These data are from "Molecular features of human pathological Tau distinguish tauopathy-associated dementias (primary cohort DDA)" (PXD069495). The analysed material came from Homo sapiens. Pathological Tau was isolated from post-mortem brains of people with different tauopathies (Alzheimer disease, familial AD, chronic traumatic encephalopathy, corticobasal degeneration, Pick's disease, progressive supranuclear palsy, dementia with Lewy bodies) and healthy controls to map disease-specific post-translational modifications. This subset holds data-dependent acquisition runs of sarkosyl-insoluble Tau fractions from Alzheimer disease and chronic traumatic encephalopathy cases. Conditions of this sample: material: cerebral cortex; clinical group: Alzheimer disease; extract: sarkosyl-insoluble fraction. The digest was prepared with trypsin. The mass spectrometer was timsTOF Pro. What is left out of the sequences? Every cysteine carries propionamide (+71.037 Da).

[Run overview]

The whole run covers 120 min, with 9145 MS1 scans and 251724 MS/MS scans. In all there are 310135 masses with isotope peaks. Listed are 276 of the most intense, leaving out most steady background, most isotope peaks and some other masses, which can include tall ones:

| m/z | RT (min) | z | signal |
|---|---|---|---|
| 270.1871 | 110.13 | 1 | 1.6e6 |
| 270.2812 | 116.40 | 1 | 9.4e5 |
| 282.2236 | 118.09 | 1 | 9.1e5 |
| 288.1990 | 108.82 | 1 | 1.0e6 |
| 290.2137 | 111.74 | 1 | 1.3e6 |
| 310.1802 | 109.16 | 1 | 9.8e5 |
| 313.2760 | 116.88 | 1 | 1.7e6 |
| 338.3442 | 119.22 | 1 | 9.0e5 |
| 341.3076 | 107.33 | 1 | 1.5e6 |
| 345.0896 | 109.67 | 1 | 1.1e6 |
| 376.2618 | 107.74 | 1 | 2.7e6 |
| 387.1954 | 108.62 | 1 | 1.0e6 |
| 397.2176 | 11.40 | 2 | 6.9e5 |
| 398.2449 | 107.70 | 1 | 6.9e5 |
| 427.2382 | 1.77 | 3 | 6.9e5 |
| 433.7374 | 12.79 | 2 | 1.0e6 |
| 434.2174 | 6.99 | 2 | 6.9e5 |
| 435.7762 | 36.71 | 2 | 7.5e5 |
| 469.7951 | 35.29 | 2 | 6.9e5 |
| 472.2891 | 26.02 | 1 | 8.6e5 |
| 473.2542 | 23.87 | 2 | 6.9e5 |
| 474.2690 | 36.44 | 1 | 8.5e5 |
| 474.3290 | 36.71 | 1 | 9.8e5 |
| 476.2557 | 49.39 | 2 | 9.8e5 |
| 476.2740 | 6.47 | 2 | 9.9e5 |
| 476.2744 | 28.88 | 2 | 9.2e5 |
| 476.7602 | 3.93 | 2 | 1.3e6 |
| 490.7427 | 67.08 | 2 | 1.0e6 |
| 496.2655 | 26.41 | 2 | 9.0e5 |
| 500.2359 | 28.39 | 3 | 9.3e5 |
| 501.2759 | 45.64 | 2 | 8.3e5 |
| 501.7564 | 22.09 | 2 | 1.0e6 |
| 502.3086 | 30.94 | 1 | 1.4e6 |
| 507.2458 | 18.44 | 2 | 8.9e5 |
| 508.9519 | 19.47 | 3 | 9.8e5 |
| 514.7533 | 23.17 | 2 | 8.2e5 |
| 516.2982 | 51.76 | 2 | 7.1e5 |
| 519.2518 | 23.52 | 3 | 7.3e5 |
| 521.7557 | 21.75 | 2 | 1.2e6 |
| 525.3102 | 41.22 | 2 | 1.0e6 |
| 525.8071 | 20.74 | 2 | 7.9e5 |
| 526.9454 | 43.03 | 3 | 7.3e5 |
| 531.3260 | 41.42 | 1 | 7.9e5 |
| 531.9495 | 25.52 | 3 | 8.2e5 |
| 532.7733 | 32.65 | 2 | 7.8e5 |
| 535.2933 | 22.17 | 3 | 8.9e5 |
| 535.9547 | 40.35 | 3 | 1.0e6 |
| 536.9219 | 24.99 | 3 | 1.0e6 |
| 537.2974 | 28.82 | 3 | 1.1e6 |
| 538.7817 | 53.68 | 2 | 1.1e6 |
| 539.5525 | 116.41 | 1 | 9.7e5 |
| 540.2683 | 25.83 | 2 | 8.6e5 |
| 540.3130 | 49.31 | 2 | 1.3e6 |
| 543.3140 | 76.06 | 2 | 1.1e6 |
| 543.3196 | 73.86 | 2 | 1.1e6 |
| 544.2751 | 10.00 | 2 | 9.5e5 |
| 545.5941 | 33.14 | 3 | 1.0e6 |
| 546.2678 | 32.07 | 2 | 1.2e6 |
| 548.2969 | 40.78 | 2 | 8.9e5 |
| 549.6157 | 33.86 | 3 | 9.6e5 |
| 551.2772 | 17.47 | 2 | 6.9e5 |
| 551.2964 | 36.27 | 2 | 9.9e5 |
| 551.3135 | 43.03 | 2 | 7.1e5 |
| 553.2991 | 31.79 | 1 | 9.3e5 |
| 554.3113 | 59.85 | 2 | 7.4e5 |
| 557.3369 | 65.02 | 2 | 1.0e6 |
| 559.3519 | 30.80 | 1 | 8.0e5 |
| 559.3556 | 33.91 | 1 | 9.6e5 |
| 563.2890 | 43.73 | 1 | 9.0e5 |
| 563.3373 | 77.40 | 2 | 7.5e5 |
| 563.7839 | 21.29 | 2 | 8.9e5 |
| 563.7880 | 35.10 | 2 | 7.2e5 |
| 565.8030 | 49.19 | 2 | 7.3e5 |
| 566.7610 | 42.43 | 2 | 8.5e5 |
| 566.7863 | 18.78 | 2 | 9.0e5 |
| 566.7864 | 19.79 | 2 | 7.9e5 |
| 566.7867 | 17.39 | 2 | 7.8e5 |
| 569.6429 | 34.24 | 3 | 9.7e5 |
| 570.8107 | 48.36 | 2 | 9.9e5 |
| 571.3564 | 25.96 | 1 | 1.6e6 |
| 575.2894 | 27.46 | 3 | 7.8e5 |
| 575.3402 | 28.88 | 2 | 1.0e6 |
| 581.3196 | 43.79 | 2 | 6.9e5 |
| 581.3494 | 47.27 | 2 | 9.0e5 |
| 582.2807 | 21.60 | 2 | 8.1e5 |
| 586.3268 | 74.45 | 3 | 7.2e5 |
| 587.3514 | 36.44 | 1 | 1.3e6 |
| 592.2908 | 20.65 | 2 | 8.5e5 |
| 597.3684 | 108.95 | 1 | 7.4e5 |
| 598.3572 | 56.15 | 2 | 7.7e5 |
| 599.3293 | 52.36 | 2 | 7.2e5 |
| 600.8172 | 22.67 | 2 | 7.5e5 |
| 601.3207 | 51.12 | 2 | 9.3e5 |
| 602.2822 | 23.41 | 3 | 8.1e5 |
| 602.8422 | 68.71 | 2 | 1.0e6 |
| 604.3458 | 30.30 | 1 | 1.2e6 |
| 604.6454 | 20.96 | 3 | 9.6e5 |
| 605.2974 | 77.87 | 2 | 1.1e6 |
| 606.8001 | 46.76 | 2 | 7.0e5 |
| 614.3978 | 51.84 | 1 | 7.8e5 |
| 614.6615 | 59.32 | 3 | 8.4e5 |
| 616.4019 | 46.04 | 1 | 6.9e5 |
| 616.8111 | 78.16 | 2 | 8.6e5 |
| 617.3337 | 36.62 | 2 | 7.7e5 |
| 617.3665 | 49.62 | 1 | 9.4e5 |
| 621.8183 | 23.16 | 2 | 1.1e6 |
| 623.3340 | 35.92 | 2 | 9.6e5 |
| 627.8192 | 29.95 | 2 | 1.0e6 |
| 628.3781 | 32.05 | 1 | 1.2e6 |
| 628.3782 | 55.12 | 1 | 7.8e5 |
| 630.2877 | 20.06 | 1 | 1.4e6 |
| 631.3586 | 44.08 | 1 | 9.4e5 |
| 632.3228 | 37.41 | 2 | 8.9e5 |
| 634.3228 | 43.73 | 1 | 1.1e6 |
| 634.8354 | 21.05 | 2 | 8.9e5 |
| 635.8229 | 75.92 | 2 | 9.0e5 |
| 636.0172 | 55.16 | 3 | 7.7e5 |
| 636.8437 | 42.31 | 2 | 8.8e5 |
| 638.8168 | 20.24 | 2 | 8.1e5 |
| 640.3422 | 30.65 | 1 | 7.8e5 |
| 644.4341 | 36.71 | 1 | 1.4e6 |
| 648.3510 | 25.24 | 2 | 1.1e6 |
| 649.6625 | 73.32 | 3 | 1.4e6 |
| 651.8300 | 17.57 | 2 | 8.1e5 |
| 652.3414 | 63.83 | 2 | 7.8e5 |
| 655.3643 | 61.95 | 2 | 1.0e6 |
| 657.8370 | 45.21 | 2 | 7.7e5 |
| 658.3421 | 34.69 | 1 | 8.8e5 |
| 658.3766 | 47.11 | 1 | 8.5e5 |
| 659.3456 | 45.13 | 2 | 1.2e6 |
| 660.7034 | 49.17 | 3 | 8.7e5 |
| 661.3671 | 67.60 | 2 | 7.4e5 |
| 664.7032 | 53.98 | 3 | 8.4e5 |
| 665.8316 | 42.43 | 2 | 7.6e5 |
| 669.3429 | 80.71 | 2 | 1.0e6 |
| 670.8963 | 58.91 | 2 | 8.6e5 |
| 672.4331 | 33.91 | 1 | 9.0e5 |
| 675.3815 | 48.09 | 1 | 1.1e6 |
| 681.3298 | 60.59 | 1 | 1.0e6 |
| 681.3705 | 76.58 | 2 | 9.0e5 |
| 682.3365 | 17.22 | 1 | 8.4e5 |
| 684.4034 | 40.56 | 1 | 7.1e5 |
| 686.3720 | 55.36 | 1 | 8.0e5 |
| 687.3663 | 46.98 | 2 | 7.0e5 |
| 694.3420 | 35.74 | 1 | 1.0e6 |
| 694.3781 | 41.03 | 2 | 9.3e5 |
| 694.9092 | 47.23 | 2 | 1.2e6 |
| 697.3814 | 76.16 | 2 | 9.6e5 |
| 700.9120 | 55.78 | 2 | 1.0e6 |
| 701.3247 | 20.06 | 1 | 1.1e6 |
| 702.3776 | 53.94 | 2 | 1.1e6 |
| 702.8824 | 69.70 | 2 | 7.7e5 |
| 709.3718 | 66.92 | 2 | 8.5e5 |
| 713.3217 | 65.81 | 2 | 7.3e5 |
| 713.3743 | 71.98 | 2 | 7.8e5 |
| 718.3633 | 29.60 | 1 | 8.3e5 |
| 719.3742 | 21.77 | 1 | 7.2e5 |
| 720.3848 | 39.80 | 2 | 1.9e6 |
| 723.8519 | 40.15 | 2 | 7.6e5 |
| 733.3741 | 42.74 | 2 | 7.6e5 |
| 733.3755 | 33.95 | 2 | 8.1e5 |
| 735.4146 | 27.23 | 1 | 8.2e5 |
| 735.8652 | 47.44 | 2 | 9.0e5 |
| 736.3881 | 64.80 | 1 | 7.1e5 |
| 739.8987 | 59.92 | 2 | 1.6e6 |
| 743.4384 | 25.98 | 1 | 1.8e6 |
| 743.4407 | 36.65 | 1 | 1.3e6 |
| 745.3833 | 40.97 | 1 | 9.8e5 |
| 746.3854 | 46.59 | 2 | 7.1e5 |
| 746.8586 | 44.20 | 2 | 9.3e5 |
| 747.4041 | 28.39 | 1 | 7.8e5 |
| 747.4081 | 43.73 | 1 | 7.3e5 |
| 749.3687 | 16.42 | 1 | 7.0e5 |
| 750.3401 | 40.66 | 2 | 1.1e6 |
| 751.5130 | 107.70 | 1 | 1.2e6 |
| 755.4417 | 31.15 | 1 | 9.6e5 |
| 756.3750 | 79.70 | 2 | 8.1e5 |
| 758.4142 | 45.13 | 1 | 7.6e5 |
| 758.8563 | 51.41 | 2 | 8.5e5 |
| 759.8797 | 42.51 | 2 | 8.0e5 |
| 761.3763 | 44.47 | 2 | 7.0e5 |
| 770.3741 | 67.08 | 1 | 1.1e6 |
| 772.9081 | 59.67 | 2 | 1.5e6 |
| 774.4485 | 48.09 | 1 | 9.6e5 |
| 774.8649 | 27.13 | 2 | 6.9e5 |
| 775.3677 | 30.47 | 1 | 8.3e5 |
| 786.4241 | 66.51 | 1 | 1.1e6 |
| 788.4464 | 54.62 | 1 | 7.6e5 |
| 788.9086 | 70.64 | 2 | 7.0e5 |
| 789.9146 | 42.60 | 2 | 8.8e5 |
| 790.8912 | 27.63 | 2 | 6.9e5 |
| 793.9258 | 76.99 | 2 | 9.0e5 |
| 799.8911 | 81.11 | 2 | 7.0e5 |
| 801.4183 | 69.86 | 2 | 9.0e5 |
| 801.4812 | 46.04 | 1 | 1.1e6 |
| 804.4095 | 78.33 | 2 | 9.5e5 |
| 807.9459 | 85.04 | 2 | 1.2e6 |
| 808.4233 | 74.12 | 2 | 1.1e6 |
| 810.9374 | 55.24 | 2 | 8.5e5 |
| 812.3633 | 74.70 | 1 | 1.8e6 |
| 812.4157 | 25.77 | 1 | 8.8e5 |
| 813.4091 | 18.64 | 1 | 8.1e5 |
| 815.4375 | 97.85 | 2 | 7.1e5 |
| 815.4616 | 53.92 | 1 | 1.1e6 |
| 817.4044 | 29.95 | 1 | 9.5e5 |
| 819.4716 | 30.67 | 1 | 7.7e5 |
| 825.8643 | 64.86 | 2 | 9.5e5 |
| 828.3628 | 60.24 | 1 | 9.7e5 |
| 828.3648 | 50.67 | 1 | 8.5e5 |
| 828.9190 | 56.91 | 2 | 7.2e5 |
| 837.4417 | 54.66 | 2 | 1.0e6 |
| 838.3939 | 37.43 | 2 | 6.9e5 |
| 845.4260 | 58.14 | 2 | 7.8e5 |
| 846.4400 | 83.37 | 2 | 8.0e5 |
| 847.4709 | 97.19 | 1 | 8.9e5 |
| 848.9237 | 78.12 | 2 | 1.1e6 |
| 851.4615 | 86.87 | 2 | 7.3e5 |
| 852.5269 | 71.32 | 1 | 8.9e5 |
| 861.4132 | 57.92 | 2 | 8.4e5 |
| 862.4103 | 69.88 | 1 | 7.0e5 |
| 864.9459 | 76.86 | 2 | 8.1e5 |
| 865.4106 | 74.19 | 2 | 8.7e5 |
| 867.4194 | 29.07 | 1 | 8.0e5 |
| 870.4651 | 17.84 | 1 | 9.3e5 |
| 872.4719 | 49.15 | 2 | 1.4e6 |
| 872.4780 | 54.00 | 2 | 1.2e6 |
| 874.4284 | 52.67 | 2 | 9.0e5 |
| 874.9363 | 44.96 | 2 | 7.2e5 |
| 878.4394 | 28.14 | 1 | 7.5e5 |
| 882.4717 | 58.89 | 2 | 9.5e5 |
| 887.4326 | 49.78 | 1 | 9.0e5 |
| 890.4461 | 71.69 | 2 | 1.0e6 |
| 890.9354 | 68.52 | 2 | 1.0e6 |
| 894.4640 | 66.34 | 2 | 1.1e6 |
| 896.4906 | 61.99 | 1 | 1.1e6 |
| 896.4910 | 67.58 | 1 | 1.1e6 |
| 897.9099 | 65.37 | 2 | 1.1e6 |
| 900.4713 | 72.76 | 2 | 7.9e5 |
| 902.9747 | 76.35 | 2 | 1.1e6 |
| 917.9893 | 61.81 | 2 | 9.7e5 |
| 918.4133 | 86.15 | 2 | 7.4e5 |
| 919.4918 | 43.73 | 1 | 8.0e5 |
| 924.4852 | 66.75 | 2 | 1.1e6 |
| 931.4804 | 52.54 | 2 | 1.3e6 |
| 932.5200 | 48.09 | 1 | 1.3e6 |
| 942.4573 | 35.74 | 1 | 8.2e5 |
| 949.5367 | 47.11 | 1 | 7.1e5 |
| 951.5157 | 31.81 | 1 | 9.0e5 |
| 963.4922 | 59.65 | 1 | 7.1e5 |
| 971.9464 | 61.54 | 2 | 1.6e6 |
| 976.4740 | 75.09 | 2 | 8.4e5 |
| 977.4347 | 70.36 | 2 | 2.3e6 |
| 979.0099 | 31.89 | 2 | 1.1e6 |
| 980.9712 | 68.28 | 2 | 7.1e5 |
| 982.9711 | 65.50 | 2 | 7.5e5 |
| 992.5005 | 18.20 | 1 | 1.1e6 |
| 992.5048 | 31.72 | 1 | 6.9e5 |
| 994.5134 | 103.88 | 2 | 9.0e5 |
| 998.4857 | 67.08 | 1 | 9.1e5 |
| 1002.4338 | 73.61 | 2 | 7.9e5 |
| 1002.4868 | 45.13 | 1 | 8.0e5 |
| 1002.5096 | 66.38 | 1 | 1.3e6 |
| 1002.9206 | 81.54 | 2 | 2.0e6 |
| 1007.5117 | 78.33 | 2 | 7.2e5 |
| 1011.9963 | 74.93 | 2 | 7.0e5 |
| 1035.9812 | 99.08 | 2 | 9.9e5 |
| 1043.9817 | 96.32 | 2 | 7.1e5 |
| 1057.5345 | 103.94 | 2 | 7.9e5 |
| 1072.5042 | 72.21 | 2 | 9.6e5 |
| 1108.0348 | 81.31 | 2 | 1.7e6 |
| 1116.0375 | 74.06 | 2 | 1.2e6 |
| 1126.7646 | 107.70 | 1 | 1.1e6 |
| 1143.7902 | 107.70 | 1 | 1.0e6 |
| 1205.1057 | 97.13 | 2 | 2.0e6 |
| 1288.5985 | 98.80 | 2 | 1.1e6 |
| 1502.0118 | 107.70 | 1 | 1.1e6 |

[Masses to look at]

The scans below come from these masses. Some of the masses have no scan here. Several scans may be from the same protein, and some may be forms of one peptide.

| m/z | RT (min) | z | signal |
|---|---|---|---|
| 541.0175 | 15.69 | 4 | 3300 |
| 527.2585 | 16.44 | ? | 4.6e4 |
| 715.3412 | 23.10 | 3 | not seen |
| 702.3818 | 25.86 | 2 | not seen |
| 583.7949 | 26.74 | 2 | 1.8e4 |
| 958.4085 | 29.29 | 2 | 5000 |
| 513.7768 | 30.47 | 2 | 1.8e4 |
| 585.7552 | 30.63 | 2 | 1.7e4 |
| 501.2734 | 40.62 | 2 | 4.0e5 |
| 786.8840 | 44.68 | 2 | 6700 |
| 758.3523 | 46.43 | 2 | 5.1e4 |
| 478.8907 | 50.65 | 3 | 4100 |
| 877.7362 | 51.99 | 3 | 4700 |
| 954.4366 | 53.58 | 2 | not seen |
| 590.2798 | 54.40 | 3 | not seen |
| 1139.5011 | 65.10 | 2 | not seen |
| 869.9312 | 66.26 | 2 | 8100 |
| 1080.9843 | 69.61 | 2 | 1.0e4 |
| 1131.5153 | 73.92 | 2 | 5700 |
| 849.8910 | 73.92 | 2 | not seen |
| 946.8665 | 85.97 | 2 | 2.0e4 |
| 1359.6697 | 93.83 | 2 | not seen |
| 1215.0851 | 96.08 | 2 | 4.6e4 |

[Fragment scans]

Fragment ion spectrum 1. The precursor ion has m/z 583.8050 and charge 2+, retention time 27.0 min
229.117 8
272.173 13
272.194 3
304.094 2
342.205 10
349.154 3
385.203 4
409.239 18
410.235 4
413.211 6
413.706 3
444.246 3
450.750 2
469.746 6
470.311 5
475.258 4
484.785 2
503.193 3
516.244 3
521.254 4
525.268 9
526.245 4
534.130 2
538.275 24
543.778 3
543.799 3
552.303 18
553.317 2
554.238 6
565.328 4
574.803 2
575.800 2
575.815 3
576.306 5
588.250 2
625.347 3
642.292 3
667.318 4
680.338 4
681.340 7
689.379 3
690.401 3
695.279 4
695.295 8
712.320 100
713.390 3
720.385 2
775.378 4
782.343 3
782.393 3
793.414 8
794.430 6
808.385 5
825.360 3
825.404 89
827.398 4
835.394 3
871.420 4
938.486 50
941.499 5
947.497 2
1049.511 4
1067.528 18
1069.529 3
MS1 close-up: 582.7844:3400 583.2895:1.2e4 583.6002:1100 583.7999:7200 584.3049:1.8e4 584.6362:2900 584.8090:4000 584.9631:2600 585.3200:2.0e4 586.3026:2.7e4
Potential peptides: {"VEILCEHPR": "99%"}
Source protein: Galectin-related protein (LGALSL, Q3ZCW2)
Fragment ions:
ion	m/z
y_2	272.173
y_3	409.239
y_4	538.275
y_5	712.320
y_6	825.404
y_6++	413.211
y_7	938.486
y_7++	469.746
y_8	1067.528
b_2	229.117
b_3	342.205
y_4-NH3	521.254
y_5-NH3	695.295
y_6-NH3	808.385
y_8-H2O	1049.511
y_8-H2O++	525.268
prec-H2O++	574.803
internal CE	304.094
internal LCEH	554.238

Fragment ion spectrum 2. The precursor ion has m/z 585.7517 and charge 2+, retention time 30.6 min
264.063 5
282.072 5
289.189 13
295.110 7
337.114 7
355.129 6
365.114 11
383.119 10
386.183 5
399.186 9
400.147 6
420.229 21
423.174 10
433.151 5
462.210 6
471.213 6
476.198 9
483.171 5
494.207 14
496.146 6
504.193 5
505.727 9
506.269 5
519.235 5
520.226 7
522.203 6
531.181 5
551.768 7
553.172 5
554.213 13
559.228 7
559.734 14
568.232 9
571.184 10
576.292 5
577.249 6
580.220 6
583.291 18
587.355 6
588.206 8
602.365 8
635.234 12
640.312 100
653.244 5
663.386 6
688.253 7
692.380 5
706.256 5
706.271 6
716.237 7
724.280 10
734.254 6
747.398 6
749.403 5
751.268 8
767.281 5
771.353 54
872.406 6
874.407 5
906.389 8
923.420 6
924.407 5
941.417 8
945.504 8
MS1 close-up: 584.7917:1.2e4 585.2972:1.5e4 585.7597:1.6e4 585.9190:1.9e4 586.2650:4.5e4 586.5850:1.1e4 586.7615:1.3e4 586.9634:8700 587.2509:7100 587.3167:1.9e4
Potential peptides: {"DNS(-h2o)TMGYMAAK": "75%", "D(-h2o)NSTMGYMAAK": "10%", "DNST(-h2o)MGYMAAK": "5%"}
These differ only in where the modification sits.
Source protein: Heat shock protein HSP 90-alpha (HSP90AA1, P07900)
Fragment ions (best match):
ion	m/z
y_3	289.189
y_4	420.229
y_5	583.291
y_6	640.312
y_7	771.353
y_7++	386.183
y_8	872.406
y_9	941.417
y_9++	471.213
b_4	400.147
b_5	531.181
b_6	588.206
b_7	751.268
y_9-H2O	923.420
y_9-NH3	924.407
y_9-H2O++	462.210
y_10-H2O++	519.235
b_3-NH3	282.072
b_4-NH3	383.119
b_6-NH3	571.184
b_7-NH3	734.254
internal YM	295.110
internal MGYM	483.171

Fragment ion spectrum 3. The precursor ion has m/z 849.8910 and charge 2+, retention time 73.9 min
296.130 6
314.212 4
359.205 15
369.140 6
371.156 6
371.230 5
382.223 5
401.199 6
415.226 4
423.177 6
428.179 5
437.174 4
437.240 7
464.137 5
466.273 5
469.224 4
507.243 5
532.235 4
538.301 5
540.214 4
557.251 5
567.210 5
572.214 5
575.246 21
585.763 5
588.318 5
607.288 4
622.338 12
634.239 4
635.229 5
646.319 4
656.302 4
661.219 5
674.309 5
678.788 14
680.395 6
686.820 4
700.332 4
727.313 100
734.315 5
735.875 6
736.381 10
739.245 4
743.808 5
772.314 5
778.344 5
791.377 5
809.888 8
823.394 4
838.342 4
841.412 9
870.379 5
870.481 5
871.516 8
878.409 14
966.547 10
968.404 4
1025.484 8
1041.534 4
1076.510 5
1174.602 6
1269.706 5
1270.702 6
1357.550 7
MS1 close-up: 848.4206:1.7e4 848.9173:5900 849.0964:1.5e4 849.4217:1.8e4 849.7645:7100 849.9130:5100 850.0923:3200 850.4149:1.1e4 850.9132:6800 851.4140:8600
Potential peptides: {"DPGTGFVFSCLSGQGR": "90%"}
Source protein: Paladin (PALD1, Q9ULE6)
Fragment ions:
ion	m/z
y_7	791.377
y_8	878.409
y_9	1025.484
b_4	371.156
b_5	428.179
b_6	575.246
b_7	674.309
b_7-H2O	656.302
a_7	646.319

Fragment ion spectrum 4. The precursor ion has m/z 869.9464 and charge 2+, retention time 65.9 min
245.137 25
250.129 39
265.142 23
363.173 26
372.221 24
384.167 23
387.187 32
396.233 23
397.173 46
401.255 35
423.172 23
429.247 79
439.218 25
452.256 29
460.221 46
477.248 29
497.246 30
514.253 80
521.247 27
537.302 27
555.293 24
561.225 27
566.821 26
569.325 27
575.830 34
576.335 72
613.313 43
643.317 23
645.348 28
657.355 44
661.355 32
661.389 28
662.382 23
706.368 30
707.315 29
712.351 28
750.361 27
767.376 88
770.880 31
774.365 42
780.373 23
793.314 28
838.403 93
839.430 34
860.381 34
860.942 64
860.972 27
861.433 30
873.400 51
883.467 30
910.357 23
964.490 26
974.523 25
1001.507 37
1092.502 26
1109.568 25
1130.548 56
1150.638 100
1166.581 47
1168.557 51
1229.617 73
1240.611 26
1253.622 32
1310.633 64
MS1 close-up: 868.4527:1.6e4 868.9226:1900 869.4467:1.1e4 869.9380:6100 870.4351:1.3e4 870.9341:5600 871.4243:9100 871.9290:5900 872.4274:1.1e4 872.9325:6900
Potential peptides: {"APFLGSGGTIAPSSFSSR": "90%"}
Source protein: Serine/threonine-protein kinase Nek1 (NEK1, Q96PY6)
Fragment ions:
ion	m/z
y_7	767.376
y_8	838.403
y_11	1109.568
y_11++	555.293
y_12	1166.581
y_13	1253.622
y_14	1310.633
y_15++	712.351
b_4	429.247
b_10-H2O	883.467
a_4	401.255
prec-H2O++	860.942
prec-NH3++	861.433

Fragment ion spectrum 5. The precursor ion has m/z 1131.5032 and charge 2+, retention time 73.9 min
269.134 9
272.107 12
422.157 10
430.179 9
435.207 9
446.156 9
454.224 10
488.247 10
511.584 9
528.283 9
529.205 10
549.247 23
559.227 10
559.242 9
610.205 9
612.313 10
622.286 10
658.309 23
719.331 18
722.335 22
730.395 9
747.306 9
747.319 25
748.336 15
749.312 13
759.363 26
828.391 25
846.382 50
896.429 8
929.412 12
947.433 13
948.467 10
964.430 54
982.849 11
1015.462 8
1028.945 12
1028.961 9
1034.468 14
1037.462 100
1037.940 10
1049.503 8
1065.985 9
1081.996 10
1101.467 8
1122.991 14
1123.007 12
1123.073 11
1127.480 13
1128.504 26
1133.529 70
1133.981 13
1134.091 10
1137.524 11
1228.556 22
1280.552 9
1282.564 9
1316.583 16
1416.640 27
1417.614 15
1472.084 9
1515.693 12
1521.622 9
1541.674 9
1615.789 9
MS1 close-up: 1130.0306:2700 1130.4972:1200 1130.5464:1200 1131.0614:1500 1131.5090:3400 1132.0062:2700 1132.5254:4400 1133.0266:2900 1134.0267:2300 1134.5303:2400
Potential peptides: {"TSPCCIVTSTYGWTANMER": "99%"}
Source protein: Heat shock protein HSP 90-alpha (HSP90AA1, P07900)
Fragment ions:
ion	m/z
y_3	435.207
y_4	549.247
y_8	964.430
y_9	1127.480
y_10	1228.556
y_12	1416.640
y_13	1515.693
y_17++	1037.462
b_6	747.319
b_7	846.382
b_8	947.433
b_9	1034.468
b_13	1541.674
y_17-NH3++	1028.945
b_7-H2O	828.391
b_8-H2O	929.412
b_11-H2O	1280.552
prec-NH3++	1122.991
internal PC	272.107
internal PCC	446.156
internal PCCI	559.242
internal PCCIV	658.309

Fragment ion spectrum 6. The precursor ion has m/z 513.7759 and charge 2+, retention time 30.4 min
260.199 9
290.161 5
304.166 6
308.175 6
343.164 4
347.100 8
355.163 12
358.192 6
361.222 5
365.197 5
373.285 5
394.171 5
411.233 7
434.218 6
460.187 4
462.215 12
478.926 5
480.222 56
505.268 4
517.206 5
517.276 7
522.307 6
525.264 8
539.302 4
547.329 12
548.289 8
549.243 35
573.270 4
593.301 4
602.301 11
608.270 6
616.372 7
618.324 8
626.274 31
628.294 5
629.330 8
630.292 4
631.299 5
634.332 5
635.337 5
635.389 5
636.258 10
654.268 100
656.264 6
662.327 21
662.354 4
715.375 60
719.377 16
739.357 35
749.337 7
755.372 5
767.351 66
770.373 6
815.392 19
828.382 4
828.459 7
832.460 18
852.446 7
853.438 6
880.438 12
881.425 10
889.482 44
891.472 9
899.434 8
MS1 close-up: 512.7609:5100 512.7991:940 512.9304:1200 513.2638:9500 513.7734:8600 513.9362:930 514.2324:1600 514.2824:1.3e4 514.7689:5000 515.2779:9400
Potential peptides: {"HGLGDCIIK": "99%"}
Source protein: ADP/ATP translocase 1 (SLC25A4, P12235)
Fragment ions:
ion	m/z
y_2	260.199
y_3	373.285
y_4	547.329
y_5	662.354
y_6	719.377
y_7	832.460
y_8	889.482
b_3	308.175
b_4	365.197
b_5	480.222
b_6	654.268
b_7	767.351
b_8	880.438
b_3-H2O	290.161
b_5-H2O	462.215
b_6-H2O	636.258
b_7-H2O	749.337
a_6	626.274
a_7	739.357
a_8	852.446
prec-NH3++	505.268
internal GLGD	343.164
internal LGDC	460.187

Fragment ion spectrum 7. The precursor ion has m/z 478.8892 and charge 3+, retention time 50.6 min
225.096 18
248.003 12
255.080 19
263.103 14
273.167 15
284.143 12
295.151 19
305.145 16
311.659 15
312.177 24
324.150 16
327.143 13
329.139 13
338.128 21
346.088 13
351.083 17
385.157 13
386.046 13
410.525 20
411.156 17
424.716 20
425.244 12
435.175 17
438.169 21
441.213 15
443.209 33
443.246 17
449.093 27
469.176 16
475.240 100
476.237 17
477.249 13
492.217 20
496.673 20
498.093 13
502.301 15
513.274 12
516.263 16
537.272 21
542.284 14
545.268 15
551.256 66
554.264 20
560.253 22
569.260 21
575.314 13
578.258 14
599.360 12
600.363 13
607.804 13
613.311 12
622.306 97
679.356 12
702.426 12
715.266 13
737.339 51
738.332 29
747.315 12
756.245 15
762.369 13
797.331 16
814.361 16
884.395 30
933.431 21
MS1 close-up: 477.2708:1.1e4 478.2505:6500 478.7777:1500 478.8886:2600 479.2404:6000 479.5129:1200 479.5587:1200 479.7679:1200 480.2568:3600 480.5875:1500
Potential peptides: {"DGHQLFDFYHR": "99%"}
Source protein: Galectin-related protein (LGALSL, Q3ZCW2)
Fragment ions:
ion	m/z
y_2	312.177
y_3	475.240
y_4	622.306
y_4++	311.659
y_5	737.339
y_6	884.395
b_4	438.169
b_5	551.256
y_2-NH3	295.151
y_8-H2O++	554.264

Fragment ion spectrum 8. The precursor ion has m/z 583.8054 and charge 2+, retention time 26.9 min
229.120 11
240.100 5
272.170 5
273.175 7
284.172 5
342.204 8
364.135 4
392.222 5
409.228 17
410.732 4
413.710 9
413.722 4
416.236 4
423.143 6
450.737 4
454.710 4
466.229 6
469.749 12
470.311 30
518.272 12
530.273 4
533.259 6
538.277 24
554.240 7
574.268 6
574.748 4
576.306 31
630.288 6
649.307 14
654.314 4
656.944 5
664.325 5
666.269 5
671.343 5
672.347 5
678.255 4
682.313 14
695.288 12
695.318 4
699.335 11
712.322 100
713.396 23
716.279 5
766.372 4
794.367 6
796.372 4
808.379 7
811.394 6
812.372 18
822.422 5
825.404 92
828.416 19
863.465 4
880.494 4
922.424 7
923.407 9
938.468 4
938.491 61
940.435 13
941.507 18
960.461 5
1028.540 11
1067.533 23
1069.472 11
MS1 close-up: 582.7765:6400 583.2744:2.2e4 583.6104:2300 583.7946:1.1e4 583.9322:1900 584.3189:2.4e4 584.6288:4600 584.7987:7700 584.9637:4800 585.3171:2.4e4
Same precursor as scan 1 and at about the same time. Recurring here: that scan's y_2, y_3, y_4, y_5, y_6, y_7, y_7++ and y_8.
Potential peptides: {"VEILCEHPR": "99%"}
Source protein: Galectin-related protein (LGALSL, Q3ZCW2)
Fragment ions:
ion	m/z
y_2	272.170
y_3	409.228
y_4	538.277
y_5	712.322
y_6	825.404
y_7	938.491
y_7++	469.749
y_8	1067.533
b_2	229.120
b_3	342.204
y_5-NH3	695.288
y_6-NH3	808.379
internal LCEH	554.240

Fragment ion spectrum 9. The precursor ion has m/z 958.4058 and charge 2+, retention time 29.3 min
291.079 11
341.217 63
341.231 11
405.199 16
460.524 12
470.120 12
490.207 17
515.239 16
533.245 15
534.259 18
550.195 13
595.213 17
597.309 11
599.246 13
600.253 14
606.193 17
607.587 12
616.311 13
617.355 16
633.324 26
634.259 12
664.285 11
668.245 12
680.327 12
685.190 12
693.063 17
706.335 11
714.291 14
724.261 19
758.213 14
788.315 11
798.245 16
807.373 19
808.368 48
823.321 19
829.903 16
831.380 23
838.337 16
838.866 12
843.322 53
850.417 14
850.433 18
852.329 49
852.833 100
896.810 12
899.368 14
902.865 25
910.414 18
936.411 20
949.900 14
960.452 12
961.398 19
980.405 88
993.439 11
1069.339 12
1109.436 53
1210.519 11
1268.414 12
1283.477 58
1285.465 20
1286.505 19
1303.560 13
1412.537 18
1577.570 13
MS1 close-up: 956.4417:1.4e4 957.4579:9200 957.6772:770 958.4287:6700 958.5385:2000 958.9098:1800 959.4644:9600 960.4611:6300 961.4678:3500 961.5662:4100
Potential peptides: {"IVQYECEGDTCQEEK": "99%"}
Source protein: BRCA1-associated protein (BRAP, Q7Z569)
Fragment ions:
ion	m/z
y_3	405.199
y_8	980.405
y_9	1109.436
y_10	1283.477
y_11	1412.537
y_12++	788.315
y_13++	852.329
b_3	341.217
b_5	633.324
b_6	807.373
b_7	936.411
b_8	993.439
y_4-H2O	515.239
y_13-H2O++	843.322
prec-NH3++	949.900

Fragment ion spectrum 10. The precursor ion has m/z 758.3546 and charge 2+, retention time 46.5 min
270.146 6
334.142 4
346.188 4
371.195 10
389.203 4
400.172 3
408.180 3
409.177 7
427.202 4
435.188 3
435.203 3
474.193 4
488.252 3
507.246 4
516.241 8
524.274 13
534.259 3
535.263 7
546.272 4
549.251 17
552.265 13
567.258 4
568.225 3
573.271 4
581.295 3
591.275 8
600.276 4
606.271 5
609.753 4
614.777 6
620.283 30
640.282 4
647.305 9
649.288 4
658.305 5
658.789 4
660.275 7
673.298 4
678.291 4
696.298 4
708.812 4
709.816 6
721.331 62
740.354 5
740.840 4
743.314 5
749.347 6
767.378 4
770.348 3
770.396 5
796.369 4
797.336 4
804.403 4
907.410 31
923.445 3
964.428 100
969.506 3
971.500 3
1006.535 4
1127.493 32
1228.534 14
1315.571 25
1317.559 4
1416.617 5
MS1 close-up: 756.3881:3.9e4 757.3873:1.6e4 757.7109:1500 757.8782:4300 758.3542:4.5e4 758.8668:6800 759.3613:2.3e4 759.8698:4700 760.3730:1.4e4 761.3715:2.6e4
Against scan 5, this peptide measures about 746.30 Da lighter. The peaks in common include that scan's y_3, y_4, y_8, y_9, y_10 and y_12.
Potential peptides: {"VTSTYGWTANMER": "99%"}
Source protein: Heat shock protein HSP 90-alpha (HSP90AA1, P07900) (or a close relative)
Fragment ions:
ion	m/z
y_3	435.203
y_4	549.251
y_5	620.283
y_6	721.331
y_7	907.410
y_8	964.428
y_9	1127.493
y_10	1228.534
y_10++	614.777
y_11	1315.571
y_12	1416.617
y_12++	708.812
b_4	389.203
b_5	552.265
y_11-H2O++	649.288
b_3-H2O	270.146
b_4-H2O	371.195
b_5-H2O	534.259
b_6-H2O	591.275
a_5	524.274
prec-H2O++	749.347

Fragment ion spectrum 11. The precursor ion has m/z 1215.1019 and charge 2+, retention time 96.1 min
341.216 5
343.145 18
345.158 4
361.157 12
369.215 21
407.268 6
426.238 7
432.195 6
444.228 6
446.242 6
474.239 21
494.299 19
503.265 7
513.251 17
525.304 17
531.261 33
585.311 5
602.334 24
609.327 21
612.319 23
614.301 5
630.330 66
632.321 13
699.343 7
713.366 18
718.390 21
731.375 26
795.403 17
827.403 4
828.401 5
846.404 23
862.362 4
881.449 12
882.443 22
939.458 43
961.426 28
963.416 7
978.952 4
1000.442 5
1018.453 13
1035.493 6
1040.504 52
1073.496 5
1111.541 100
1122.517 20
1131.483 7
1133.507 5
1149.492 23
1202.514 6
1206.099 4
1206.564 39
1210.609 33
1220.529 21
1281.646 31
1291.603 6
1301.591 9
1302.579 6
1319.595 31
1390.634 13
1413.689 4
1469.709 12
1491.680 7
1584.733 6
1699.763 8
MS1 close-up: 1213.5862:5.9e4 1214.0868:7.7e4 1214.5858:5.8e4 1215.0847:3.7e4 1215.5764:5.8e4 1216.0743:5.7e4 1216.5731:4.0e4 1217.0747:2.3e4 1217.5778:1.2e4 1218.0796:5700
Potential peptides: {"GNLASGGAAGATSLCFVYPLDFAR": "60%", "M(ox)NASERELAACQLLISQHEAK": "10%"}
The evidence is split between these peptides.
Source protein: ADP/ATP translocase 1 (SLC25A4, P12235) (or a close relative), if the peptide is right
Fragment ions (best match):
ion	m/z
y_6	718.390
y_7	881.449
b_9	699.343
b_11	827.403
y_14-H2O++	828.401
b_14-NH3	1111.541
prec-H2O++	1206.099
prec-NH3++	1206.564

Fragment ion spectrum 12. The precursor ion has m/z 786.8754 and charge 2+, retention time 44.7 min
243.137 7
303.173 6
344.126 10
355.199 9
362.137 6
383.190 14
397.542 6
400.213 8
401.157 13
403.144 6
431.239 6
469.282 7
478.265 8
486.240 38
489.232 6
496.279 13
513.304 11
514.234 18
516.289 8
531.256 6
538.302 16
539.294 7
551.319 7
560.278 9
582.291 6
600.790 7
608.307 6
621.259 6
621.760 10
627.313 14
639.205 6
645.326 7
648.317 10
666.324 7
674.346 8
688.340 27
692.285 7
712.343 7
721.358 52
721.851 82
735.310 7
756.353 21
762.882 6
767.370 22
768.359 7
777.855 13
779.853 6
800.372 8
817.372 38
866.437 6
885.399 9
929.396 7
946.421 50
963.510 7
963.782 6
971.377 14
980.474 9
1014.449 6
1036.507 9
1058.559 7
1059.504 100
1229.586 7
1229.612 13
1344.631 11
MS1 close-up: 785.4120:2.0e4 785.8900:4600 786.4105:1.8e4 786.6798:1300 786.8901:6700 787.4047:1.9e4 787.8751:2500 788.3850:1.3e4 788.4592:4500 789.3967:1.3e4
Potential peptides: {"MPN(deam)GILEEQEQQR": "99%"}
Source protein: Receptor-type tyrosine-protein phosphatase epsilon (PTPRE, P23469)
Fragment ions:
ion	m/z
y_2	303.173
y_3	431.239
y_4	560.278
y_5	688.340
y_6	817.372
y_7	946.421
y_8	1059.504
y_10	1229.612
y_11	1344.631
y_12++	721.358
b_3	344.126
b_4	401.157
b_5	514.234
b_6	627.313
b_7	756.353
b_8	885.399
y_7-NH3	929.396
y_12-H2O++	712.343
a_5	486.240
prec-H2O++	777.855
internal PN(deam)GI	383.190
internal PN(deam)GIL	496.279

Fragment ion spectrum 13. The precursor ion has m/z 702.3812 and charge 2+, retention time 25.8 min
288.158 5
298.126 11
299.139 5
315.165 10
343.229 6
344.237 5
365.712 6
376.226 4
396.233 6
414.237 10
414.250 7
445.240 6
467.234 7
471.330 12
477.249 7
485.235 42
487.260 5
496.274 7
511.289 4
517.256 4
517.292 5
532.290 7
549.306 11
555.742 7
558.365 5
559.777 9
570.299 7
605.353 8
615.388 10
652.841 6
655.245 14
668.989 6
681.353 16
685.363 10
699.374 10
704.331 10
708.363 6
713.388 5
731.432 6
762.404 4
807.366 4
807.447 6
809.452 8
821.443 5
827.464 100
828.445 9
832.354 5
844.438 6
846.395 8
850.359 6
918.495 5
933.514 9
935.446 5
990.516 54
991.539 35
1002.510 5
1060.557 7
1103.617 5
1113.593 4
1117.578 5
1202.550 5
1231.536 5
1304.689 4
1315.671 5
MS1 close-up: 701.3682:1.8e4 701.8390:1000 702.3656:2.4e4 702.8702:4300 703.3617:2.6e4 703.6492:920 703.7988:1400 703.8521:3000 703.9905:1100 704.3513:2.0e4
Potential peptides: {"VNSLYPDGSKPVK": "99%"}
Source protein: Transgelin (TAGLN, Q01995)
Fragment ions:
ion	m/z
y_3	343.229
y_4	471.330
y_5	558.365
y_6	615.388
y_7++	365.712
y_8	827.464
y_9	990.516
y_10	1103.617
y_12	1304.689
y_12++	652.841
b_4	414.237
b_8	846.395
y_7-NH3	713.388
y_8-H2O	809.452
y_9-NH3++	487.260
internal NSL	315.165
internal PDGSK	485.235

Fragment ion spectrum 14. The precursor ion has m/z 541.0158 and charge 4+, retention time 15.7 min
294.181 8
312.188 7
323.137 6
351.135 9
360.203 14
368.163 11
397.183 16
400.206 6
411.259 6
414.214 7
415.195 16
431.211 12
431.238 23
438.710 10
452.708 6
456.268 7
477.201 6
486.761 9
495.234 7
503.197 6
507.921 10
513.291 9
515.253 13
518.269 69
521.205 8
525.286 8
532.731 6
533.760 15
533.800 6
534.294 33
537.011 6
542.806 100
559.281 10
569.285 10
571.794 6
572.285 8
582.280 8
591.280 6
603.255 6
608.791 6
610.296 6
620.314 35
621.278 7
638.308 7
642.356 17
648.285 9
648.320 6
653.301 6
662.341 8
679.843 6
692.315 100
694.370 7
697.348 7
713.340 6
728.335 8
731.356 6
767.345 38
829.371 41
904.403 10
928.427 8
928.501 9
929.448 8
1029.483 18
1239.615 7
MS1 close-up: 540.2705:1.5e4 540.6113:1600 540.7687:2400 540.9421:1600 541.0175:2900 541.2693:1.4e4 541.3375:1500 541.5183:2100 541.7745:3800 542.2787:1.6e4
Potential peptides: {"QQQQTGNHPITVHCSAGAGR": "90%"}
Source protein: Receptor-type tyrosine-protein phosphatase epsilon (PTPRE, P23469)
Fragment ions:
ion	m/z
y_4	360.203
y_5	431.238
y_6	518.269
y_7	692.315
y_8	829.371
y_8++	415.195
y_9	928.427
y_10	1029.483
y_10++	515.253
y_11++	571.794
y_12	1239.615
y_12++	620.314
y_5-NH3	414.214
y_13-H2O++	679.843
b_3-NH3	368.163
b_4-H2O	495.234
b_6-H2O	653.301
b_7-H2O	767.345
b_8-H2O	904.403
b_8-H2O++	452.708
b_11-NH3++	608.791
internal PITV	411.259

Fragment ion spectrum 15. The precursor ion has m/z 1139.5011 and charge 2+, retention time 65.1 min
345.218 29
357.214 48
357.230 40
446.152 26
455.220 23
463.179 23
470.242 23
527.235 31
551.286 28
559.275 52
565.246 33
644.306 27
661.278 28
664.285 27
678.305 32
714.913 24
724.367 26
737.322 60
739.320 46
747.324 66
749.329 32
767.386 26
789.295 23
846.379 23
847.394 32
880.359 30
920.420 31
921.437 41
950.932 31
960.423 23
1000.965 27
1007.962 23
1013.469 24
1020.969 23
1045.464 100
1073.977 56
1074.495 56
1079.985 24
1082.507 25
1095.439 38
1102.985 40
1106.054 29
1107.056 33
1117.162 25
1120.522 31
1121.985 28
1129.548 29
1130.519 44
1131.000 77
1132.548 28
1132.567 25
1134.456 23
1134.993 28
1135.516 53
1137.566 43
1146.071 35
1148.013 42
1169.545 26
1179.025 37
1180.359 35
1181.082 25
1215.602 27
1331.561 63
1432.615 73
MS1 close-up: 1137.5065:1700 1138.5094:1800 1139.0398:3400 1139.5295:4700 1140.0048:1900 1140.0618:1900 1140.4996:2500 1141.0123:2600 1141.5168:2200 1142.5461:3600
Against scan 5, the neutral mass is about 16.00 Da heavier. The peaks in common include scan 5's b_6 and b_7. Shifted by that mass, divided by the ion's charge: that scan's y_4 to 565.246, y_12 to 1432.615, y_17++ to 1045.464.
Potential peptides: {"TSPCCIVTSTYGWTANM(ox)ER": "75%"}
Source protein: Heat shock protein HSP 90-alpha (HSP90AA1, P07900), if the peptide is right
Fragment ions:
ion	m/z
y_4	565.246
y_6	737.322
y_11	1331.561
y_12	1432.615
y_17++	1045.464
b_6	747.324
b_7	846.379
b_10	1135.516
y_17-CH4SO++	1013.469
y_18-H2O++	1079.985
prec-NH3++	1131.000
internal PCC	446.152

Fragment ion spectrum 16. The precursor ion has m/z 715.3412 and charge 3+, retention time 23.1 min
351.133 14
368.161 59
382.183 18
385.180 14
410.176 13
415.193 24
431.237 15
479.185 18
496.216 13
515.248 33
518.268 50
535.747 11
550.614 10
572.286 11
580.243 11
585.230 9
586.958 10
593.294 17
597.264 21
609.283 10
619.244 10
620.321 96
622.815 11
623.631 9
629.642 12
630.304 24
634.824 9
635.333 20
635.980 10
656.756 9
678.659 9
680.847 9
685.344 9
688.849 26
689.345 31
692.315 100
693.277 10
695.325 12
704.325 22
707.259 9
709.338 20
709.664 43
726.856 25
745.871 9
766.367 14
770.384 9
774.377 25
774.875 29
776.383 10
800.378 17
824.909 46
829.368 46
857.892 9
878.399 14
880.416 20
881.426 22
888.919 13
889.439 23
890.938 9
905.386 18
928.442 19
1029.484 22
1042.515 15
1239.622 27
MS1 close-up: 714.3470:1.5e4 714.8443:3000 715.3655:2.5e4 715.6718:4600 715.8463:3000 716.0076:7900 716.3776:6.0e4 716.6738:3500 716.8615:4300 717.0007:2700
Relative to scan 14, the neutral mass is about 17.03 Da lighter. The peaks in common include scan 14's y_7, y_8, y_8++, y_9, y_10, y_10++, y_12 and y_12++.
Potential peptides: {"(pyro)-QQQQTGNHPITVHCSAGAGR": "99%"}
Source protein: Receptor-type tyrosine-protein phosphatase epsilon (PTPRE, P23469)
Fragment ions:
ion	m/z
y_5	431.237
y_6	518.268
y_7	692.315
y_8	829.368
y_8++	415.193
y_9	928.442
y_10	1029.484
y_10++	515.248
y_12	1239.622
y_12++	620.321
y_13++	688.849
y_14++	745.871
y_15++	774.377
y_16++	824.909
y_17++	888.919
b_3	368.161
b_4	496.216
b_5	597.264
b_8	905.386
b_13++	726.856
y_17-NH3++	880.416
b_3-NH3	351.133
b_4-NH3	479.185
b_5-NH3	580.243
prec-H2O+++	709.338
prec-NH3+++	709.664
internal TGNH	410.176
y_13++ M+1	689.345
y_15++ M+1	774.875

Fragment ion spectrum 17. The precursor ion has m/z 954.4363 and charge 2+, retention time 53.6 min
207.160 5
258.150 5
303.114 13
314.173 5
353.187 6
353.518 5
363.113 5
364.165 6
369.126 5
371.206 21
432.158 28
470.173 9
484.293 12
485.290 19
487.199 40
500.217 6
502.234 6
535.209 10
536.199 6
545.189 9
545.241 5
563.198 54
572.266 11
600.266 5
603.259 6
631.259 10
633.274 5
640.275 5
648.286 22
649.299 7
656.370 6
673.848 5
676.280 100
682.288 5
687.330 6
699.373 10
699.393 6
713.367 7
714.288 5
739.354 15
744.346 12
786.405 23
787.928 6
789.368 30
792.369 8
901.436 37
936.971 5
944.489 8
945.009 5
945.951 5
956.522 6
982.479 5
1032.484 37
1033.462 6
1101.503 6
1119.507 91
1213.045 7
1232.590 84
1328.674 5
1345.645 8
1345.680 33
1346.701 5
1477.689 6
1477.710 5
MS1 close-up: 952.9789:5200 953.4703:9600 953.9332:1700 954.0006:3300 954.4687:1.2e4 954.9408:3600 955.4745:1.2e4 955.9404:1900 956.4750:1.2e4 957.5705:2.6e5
Potential peptides: {"GCAEMIISMDSSQIHSK": "99%"}
Source protein: 85/88 kDa calcium-independent phospholipase A2 (PLA2G6, O60733)
Fragment ions:
ion	m/z
y_3	371.206
y_4	484.293
y_6	699.373
y_7	786.405
y_8	901.436
y_9	1032.484
y_10	1119.507
y_11	1232.590
y_12	1345.680
b_3	303.114
b_4	432.158
b_5	563.198
b_6	676.280
b_7	789.368
y_3-H2O	353.187
y_10-H2O	1101.503
y_12-NH3	1328.674
b_5-H2O	545.189
a_6	648.286

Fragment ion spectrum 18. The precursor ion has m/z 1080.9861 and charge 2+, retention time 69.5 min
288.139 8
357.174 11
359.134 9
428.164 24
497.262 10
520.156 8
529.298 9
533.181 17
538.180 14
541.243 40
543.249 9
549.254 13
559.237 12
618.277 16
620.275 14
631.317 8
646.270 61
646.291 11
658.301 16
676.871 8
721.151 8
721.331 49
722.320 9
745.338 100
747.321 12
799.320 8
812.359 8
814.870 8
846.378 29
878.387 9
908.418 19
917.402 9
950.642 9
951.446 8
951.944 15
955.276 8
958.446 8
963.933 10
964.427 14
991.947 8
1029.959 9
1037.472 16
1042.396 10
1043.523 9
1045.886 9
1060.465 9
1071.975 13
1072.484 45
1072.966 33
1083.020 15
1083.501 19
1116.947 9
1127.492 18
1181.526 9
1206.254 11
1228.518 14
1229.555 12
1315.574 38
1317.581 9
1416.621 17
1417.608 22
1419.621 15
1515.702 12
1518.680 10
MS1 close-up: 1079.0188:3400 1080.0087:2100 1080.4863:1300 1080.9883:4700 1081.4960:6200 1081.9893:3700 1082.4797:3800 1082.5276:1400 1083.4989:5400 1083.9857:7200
Against scan 5, this peptide measures about 101.03 Da lighter. The peaks in common include that scan's y_4, y_8, y_9, y_12, y_13 and y_17++. Moved by the same mass: that scan's b_6 to 646.270 (b_5 here), b_7 to 745.338 (b_6 here).
Potential peptides: {"SPCCIVTSTYGWTANMER": "99%"}
Source protein: Heat shock protein HSP 90-alpha (HSP90AA1, P07900) (or a close relative)
Fragment ions:
ion	m/z
y_4	549.254
y_5	620.275
y_6	721.331
y_8	964.427
y_9	1127.492
y_10	1228.518
y_11	1315.574
y_11++	658.301
y_12	1416.621
y_13	1515.702
y_17++	1037.472
b_3	359.134
b_4	533.181
b_5	646.270
b_6	745.338
b_7	846.378
a_5	618.277
prec-H2O++	1071.975
prec-NH3++	1072.484
internal CI	288.139
internal PCCI	559.237

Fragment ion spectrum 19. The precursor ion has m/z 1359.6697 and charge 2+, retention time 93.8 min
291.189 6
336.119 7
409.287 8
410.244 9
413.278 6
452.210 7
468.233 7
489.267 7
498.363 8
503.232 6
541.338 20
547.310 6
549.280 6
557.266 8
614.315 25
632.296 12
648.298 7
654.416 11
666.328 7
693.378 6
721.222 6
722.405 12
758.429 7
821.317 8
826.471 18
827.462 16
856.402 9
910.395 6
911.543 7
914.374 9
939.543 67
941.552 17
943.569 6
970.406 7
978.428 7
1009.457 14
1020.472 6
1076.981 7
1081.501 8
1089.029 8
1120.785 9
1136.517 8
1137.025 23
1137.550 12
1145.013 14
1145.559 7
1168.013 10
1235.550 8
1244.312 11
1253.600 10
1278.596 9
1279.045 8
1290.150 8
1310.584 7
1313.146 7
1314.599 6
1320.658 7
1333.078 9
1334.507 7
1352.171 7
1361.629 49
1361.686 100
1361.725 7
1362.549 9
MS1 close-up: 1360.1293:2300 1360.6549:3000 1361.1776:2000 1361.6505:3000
Potential peptides: {"VILSQLDGIPCSDYINASYIDGYK": "90%"}
Source protein: Receptor-type tyrosine-protein phosphatase epsilon (PTPRE, P23469)
Fragment ions:
ion	m/z
y_22++	1253.600
b_4	413.278
b_5	541.338
b_6	654.416
b_8	826.471

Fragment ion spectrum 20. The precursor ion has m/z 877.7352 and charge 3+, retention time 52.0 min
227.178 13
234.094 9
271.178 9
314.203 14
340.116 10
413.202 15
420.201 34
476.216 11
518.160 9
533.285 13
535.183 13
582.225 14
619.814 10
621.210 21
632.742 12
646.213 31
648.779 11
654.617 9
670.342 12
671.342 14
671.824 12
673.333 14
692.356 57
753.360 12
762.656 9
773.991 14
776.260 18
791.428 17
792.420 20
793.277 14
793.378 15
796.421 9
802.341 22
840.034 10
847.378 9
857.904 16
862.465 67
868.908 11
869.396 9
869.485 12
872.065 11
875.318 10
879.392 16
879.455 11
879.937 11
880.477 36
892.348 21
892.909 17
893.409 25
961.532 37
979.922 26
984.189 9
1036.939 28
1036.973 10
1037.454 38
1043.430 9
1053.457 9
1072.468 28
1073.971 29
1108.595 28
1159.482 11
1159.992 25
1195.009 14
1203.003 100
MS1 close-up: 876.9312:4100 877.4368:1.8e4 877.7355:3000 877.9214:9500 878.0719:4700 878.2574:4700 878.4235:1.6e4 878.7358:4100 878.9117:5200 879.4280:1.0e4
Potential peptides: {"IISCANCAENEEGCTPLHLACR": "90%"}
Source protein: 85/88 kDa calcium-independent phospholipase A2 (PLA2G6, O60733)
Fragment ions:
ion	m/z
y_3	420.201
y_4	533.285
y_5	670.342
y_7	880.477
y_15++	892.909
y_16++	979.922
y_17++	1036.939
y_18++	1072.468
y_19++	1159.482
y_20++	1203.003
y_20+++	802.341
y_21+++	840.034
b_2	227.178
b_3	314.203
b_6	673.333
b_7	847.378
prec-NH3+++	872.065
y_15++ M+1	893.409
y_19++ M+1	1159.992

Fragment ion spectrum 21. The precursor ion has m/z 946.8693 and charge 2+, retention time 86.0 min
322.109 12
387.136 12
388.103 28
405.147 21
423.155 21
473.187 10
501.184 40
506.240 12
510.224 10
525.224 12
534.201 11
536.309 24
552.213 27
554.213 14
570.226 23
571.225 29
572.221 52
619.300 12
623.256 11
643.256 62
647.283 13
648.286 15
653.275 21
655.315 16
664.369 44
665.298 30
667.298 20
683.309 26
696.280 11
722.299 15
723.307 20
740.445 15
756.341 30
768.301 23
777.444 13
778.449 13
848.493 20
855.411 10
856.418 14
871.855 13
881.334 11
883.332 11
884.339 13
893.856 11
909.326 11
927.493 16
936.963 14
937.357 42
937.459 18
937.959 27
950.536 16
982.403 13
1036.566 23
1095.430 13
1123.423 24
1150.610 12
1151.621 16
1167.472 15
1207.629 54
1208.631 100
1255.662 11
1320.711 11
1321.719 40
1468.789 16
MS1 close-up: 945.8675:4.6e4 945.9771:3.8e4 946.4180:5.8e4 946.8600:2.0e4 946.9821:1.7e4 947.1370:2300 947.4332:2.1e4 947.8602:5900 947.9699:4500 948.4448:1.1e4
Potential peptides: {"EAN(deam)HSEGQEGSEEADM(ox)R": "25%", "EANHSEGQEGSEEADM(ox)R picked at isotope +1": "15%"}
Either deamidation, or the instrument picked a heavier isotope.
Source protein: Serine/threonine-protein kinase Nek1 (NEK1, Q96PY6), if the peptide is right
Fragment ions (best match):
ion	m/z
y_10	1167.472

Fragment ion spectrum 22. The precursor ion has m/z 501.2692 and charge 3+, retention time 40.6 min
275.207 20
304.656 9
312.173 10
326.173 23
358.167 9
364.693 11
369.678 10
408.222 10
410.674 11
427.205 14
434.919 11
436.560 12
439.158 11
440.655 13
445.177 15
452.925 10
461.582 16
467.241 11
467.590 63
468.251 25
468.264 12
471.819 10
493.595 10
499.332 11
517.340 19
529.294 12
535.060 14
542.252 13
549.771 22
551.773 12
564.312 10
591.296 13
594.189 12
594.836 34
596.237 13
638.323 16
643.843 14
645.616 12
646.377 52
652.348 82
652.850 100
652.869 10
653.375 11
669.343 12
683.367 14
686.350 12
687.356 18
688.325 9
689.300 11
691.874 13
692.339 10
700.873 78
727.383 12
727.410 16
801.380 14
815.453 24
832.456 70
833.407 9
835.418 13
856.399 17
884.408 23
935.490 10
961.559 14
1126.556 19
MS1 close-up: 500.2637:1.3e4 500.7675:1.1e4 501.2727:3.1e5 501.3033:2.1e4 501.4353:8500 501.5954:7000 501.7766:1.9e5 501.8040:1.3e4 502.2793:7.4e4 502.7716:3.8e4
Potential peptides: {"TPDLDKWEEIKK": "99%"}
Source protein: Rapamycin-insensitive companion of mTOR (RICTOR, Q6R327)
Fragment ions:
ion	m/z
y_2	275.207
y_4	517.340
y_5	646.377
y_6	832.456
y_9++	594.836
y_10++	652.348
y_11++	700.873
b_5	542.252
y_6-NH3++	408.222
y_8-H2O++	529.294
y_10-NH3++	643.843
y_11-H2O++	691.874
b_11-H2O++	669.343
internal PDL	326.173
y_10++ M+1	652.850

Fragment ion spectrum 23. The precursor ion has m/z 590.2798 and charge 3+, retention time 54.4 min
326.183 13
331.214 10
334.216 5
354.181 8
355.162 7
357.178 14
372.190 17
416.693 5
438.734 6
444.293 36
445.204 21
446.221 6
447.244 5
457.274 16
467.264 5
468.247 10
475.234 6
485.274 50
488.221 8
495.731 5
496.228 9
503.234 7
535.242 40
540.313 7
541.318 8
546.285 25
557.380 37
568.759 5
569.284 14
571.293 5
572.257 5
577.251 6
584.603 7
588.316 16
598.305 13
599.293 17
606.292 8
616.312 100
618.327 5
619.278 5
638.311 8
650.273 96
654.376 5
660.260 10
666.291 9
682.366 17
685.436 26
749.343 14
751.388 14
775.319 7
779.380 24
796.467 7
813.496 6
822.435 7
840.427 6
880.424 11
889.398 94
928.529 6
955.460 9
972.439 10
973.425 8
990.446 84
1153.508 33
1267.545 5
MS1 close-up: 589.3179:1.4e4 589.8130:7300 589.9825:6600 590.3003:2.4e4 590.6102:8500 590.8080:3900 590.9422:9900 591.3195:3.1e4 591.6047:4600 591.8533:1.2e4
Potential peptides: {"KGADIMYTGT(-h2o)VDCWR": "90%"}
Source protein: ADP/ATP translocase 1 (SLC25A4, P12235) (or a close relative)
Fragment ions:
ion	m/z
y_3	535.242
y_4	650.273
y_5	749.343
y_6++	416.693
y_7	889.398
y_7++	445.204
y_8	990.446
y_8++	495.731
y_9	1153.508
y_9++	577.251
b_4	372.190
b_5	485.274
b_6	616.312
b_7	779.380
b_8	880.424
y_8-H2O	972.439
y_8-NH3	973.425
y_10-NH3	1267.545
b_4-H2O	354.181
b_4-NH3	355.162
b_5-H2O	467.264
b_5-NH3	468.247
b_6-H2O	598.305
b_6-NH3	599.293
a_6	588.316
a_7	751.388
prec-NH3+++	584.603
internal GADI	357.178

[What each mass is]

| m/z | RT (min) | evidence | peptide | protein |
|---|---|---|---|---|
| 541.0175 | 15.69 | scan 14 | QQQQTGNHPITVHCSAGAGR | PTPRE |
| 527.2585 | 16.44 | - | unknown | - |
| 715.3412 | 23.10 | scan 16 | (pyro)-QQQQTGNHPITVHCSAGAGR | PTPRE |
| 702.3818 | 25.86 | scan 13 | VNSLYPDGSKPVK | TAGLN |
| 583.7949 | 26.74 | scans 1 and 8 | VEILCEHPR | LGALSL |
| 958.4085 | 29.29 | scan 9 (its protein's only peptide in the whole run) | IVQYECEGDTCQEEK | BRAP (rests on one peptide) |
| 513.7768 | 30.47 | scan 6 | HGLGDCIIK | SLC25A4 |
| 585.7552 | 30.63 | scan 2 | DNS(-h2o)TMGYMAAK (site uncertain) | HSP90AA1 |
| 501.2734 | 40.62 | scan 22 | TPDLDKWEEIKK | RICTOR |
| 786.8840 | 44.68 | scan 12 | MPN(deam)GILEEQEQQR | PTPRE |
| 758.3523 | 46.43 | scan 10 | VTSTYGWTANMER | HSP90AA1 (or a close relative) |
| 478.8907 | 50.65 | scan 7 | DGHQLFDFYHR | LGALSL |
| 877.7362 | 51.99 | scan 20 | IISCANCAENEEGCTPLHLACR | PLA2G6 |
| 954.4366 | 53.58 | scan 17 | GCAEMIISMDSSQIHSK | PLA2G6 |
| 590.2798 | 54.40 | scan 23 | KGADIMYTGT(-h2o)VDCWR | SLC25A4 (or a close relative) |
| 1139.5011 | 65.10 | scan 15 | TSPCCIVTSTYGWTANM(ox)ER (uncertain) | HSP90AA1, if the peptide is right |
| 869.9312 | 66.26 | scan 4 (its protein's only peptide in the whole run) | APFLGSGGTIAPSSFSSR | NEK1 (rests on one peptide) |
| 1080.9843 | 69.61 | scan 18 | SPCCIVTSTYGWTANMER | HSP90AA1 (or a close relative) |
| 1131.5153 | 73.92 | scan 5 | TSPCCIVTSTYGWTANMER | HSP90AA1 |
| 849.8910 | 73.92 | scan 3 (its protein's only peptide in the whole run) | DPGTGFVFSCLSGQGR | PALD1 (rests on one peptide) |
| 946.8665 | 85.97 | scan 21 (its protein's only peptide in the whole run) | EAN(deam)HSEGQEGSEEADM(ox)R (only a guess) | NEK1, if the peptide is right (rests on one peptide) |
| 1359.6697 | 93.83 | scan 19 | VILSQLDGIPCSDYINASYIDGYK | PTPRE |
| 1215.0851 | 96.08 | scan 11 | GNLASGGAAGATSLCFVYPLDFAR (uncertain) | SLC25A4 (or a close relative), if the peptide is right |

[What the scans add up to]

- Scans 1, 7 and 8: 2 peptides of Galectin-related protein (LGALSL, Q3ZCW2). These scans cover residues 126-134 and 140-150 of its 172 residues.
- Scans 2, 5, 10 and 18: 4 peptides of Heat shock protein HSP 90-alpha (HSP90AA1, P07900). These scans cover residues 594-612 and 621-631 of its 732 residues. 2 of the peptides could also come from a close relative. Scan 15 may belong here too.
- Scans 6 and 23: 2 peptides of ADP/ATP translocase 1 (SLC25A4, P12235). These scans cover residues 155-163 and 245-259 of its 298 residues. 1 of the peptides could also come from a close relative. Scan 11 may belong here too.
- Scans 12, 14, 16 and 19: 3 peptides of Receptor-type tyrosine-protein phosphatase epsilon (PTPRE, P23469). These scans cover residues 86-98, 176-199 and 617-636 of its 700 residues.
- Scans 17 and 20: 2 peptides of 85/88 kDa calcium-independent phospholipase A2 (PLA2G6, O60733). These scans cover residues 140-161 and 266-282 of its 806 residues.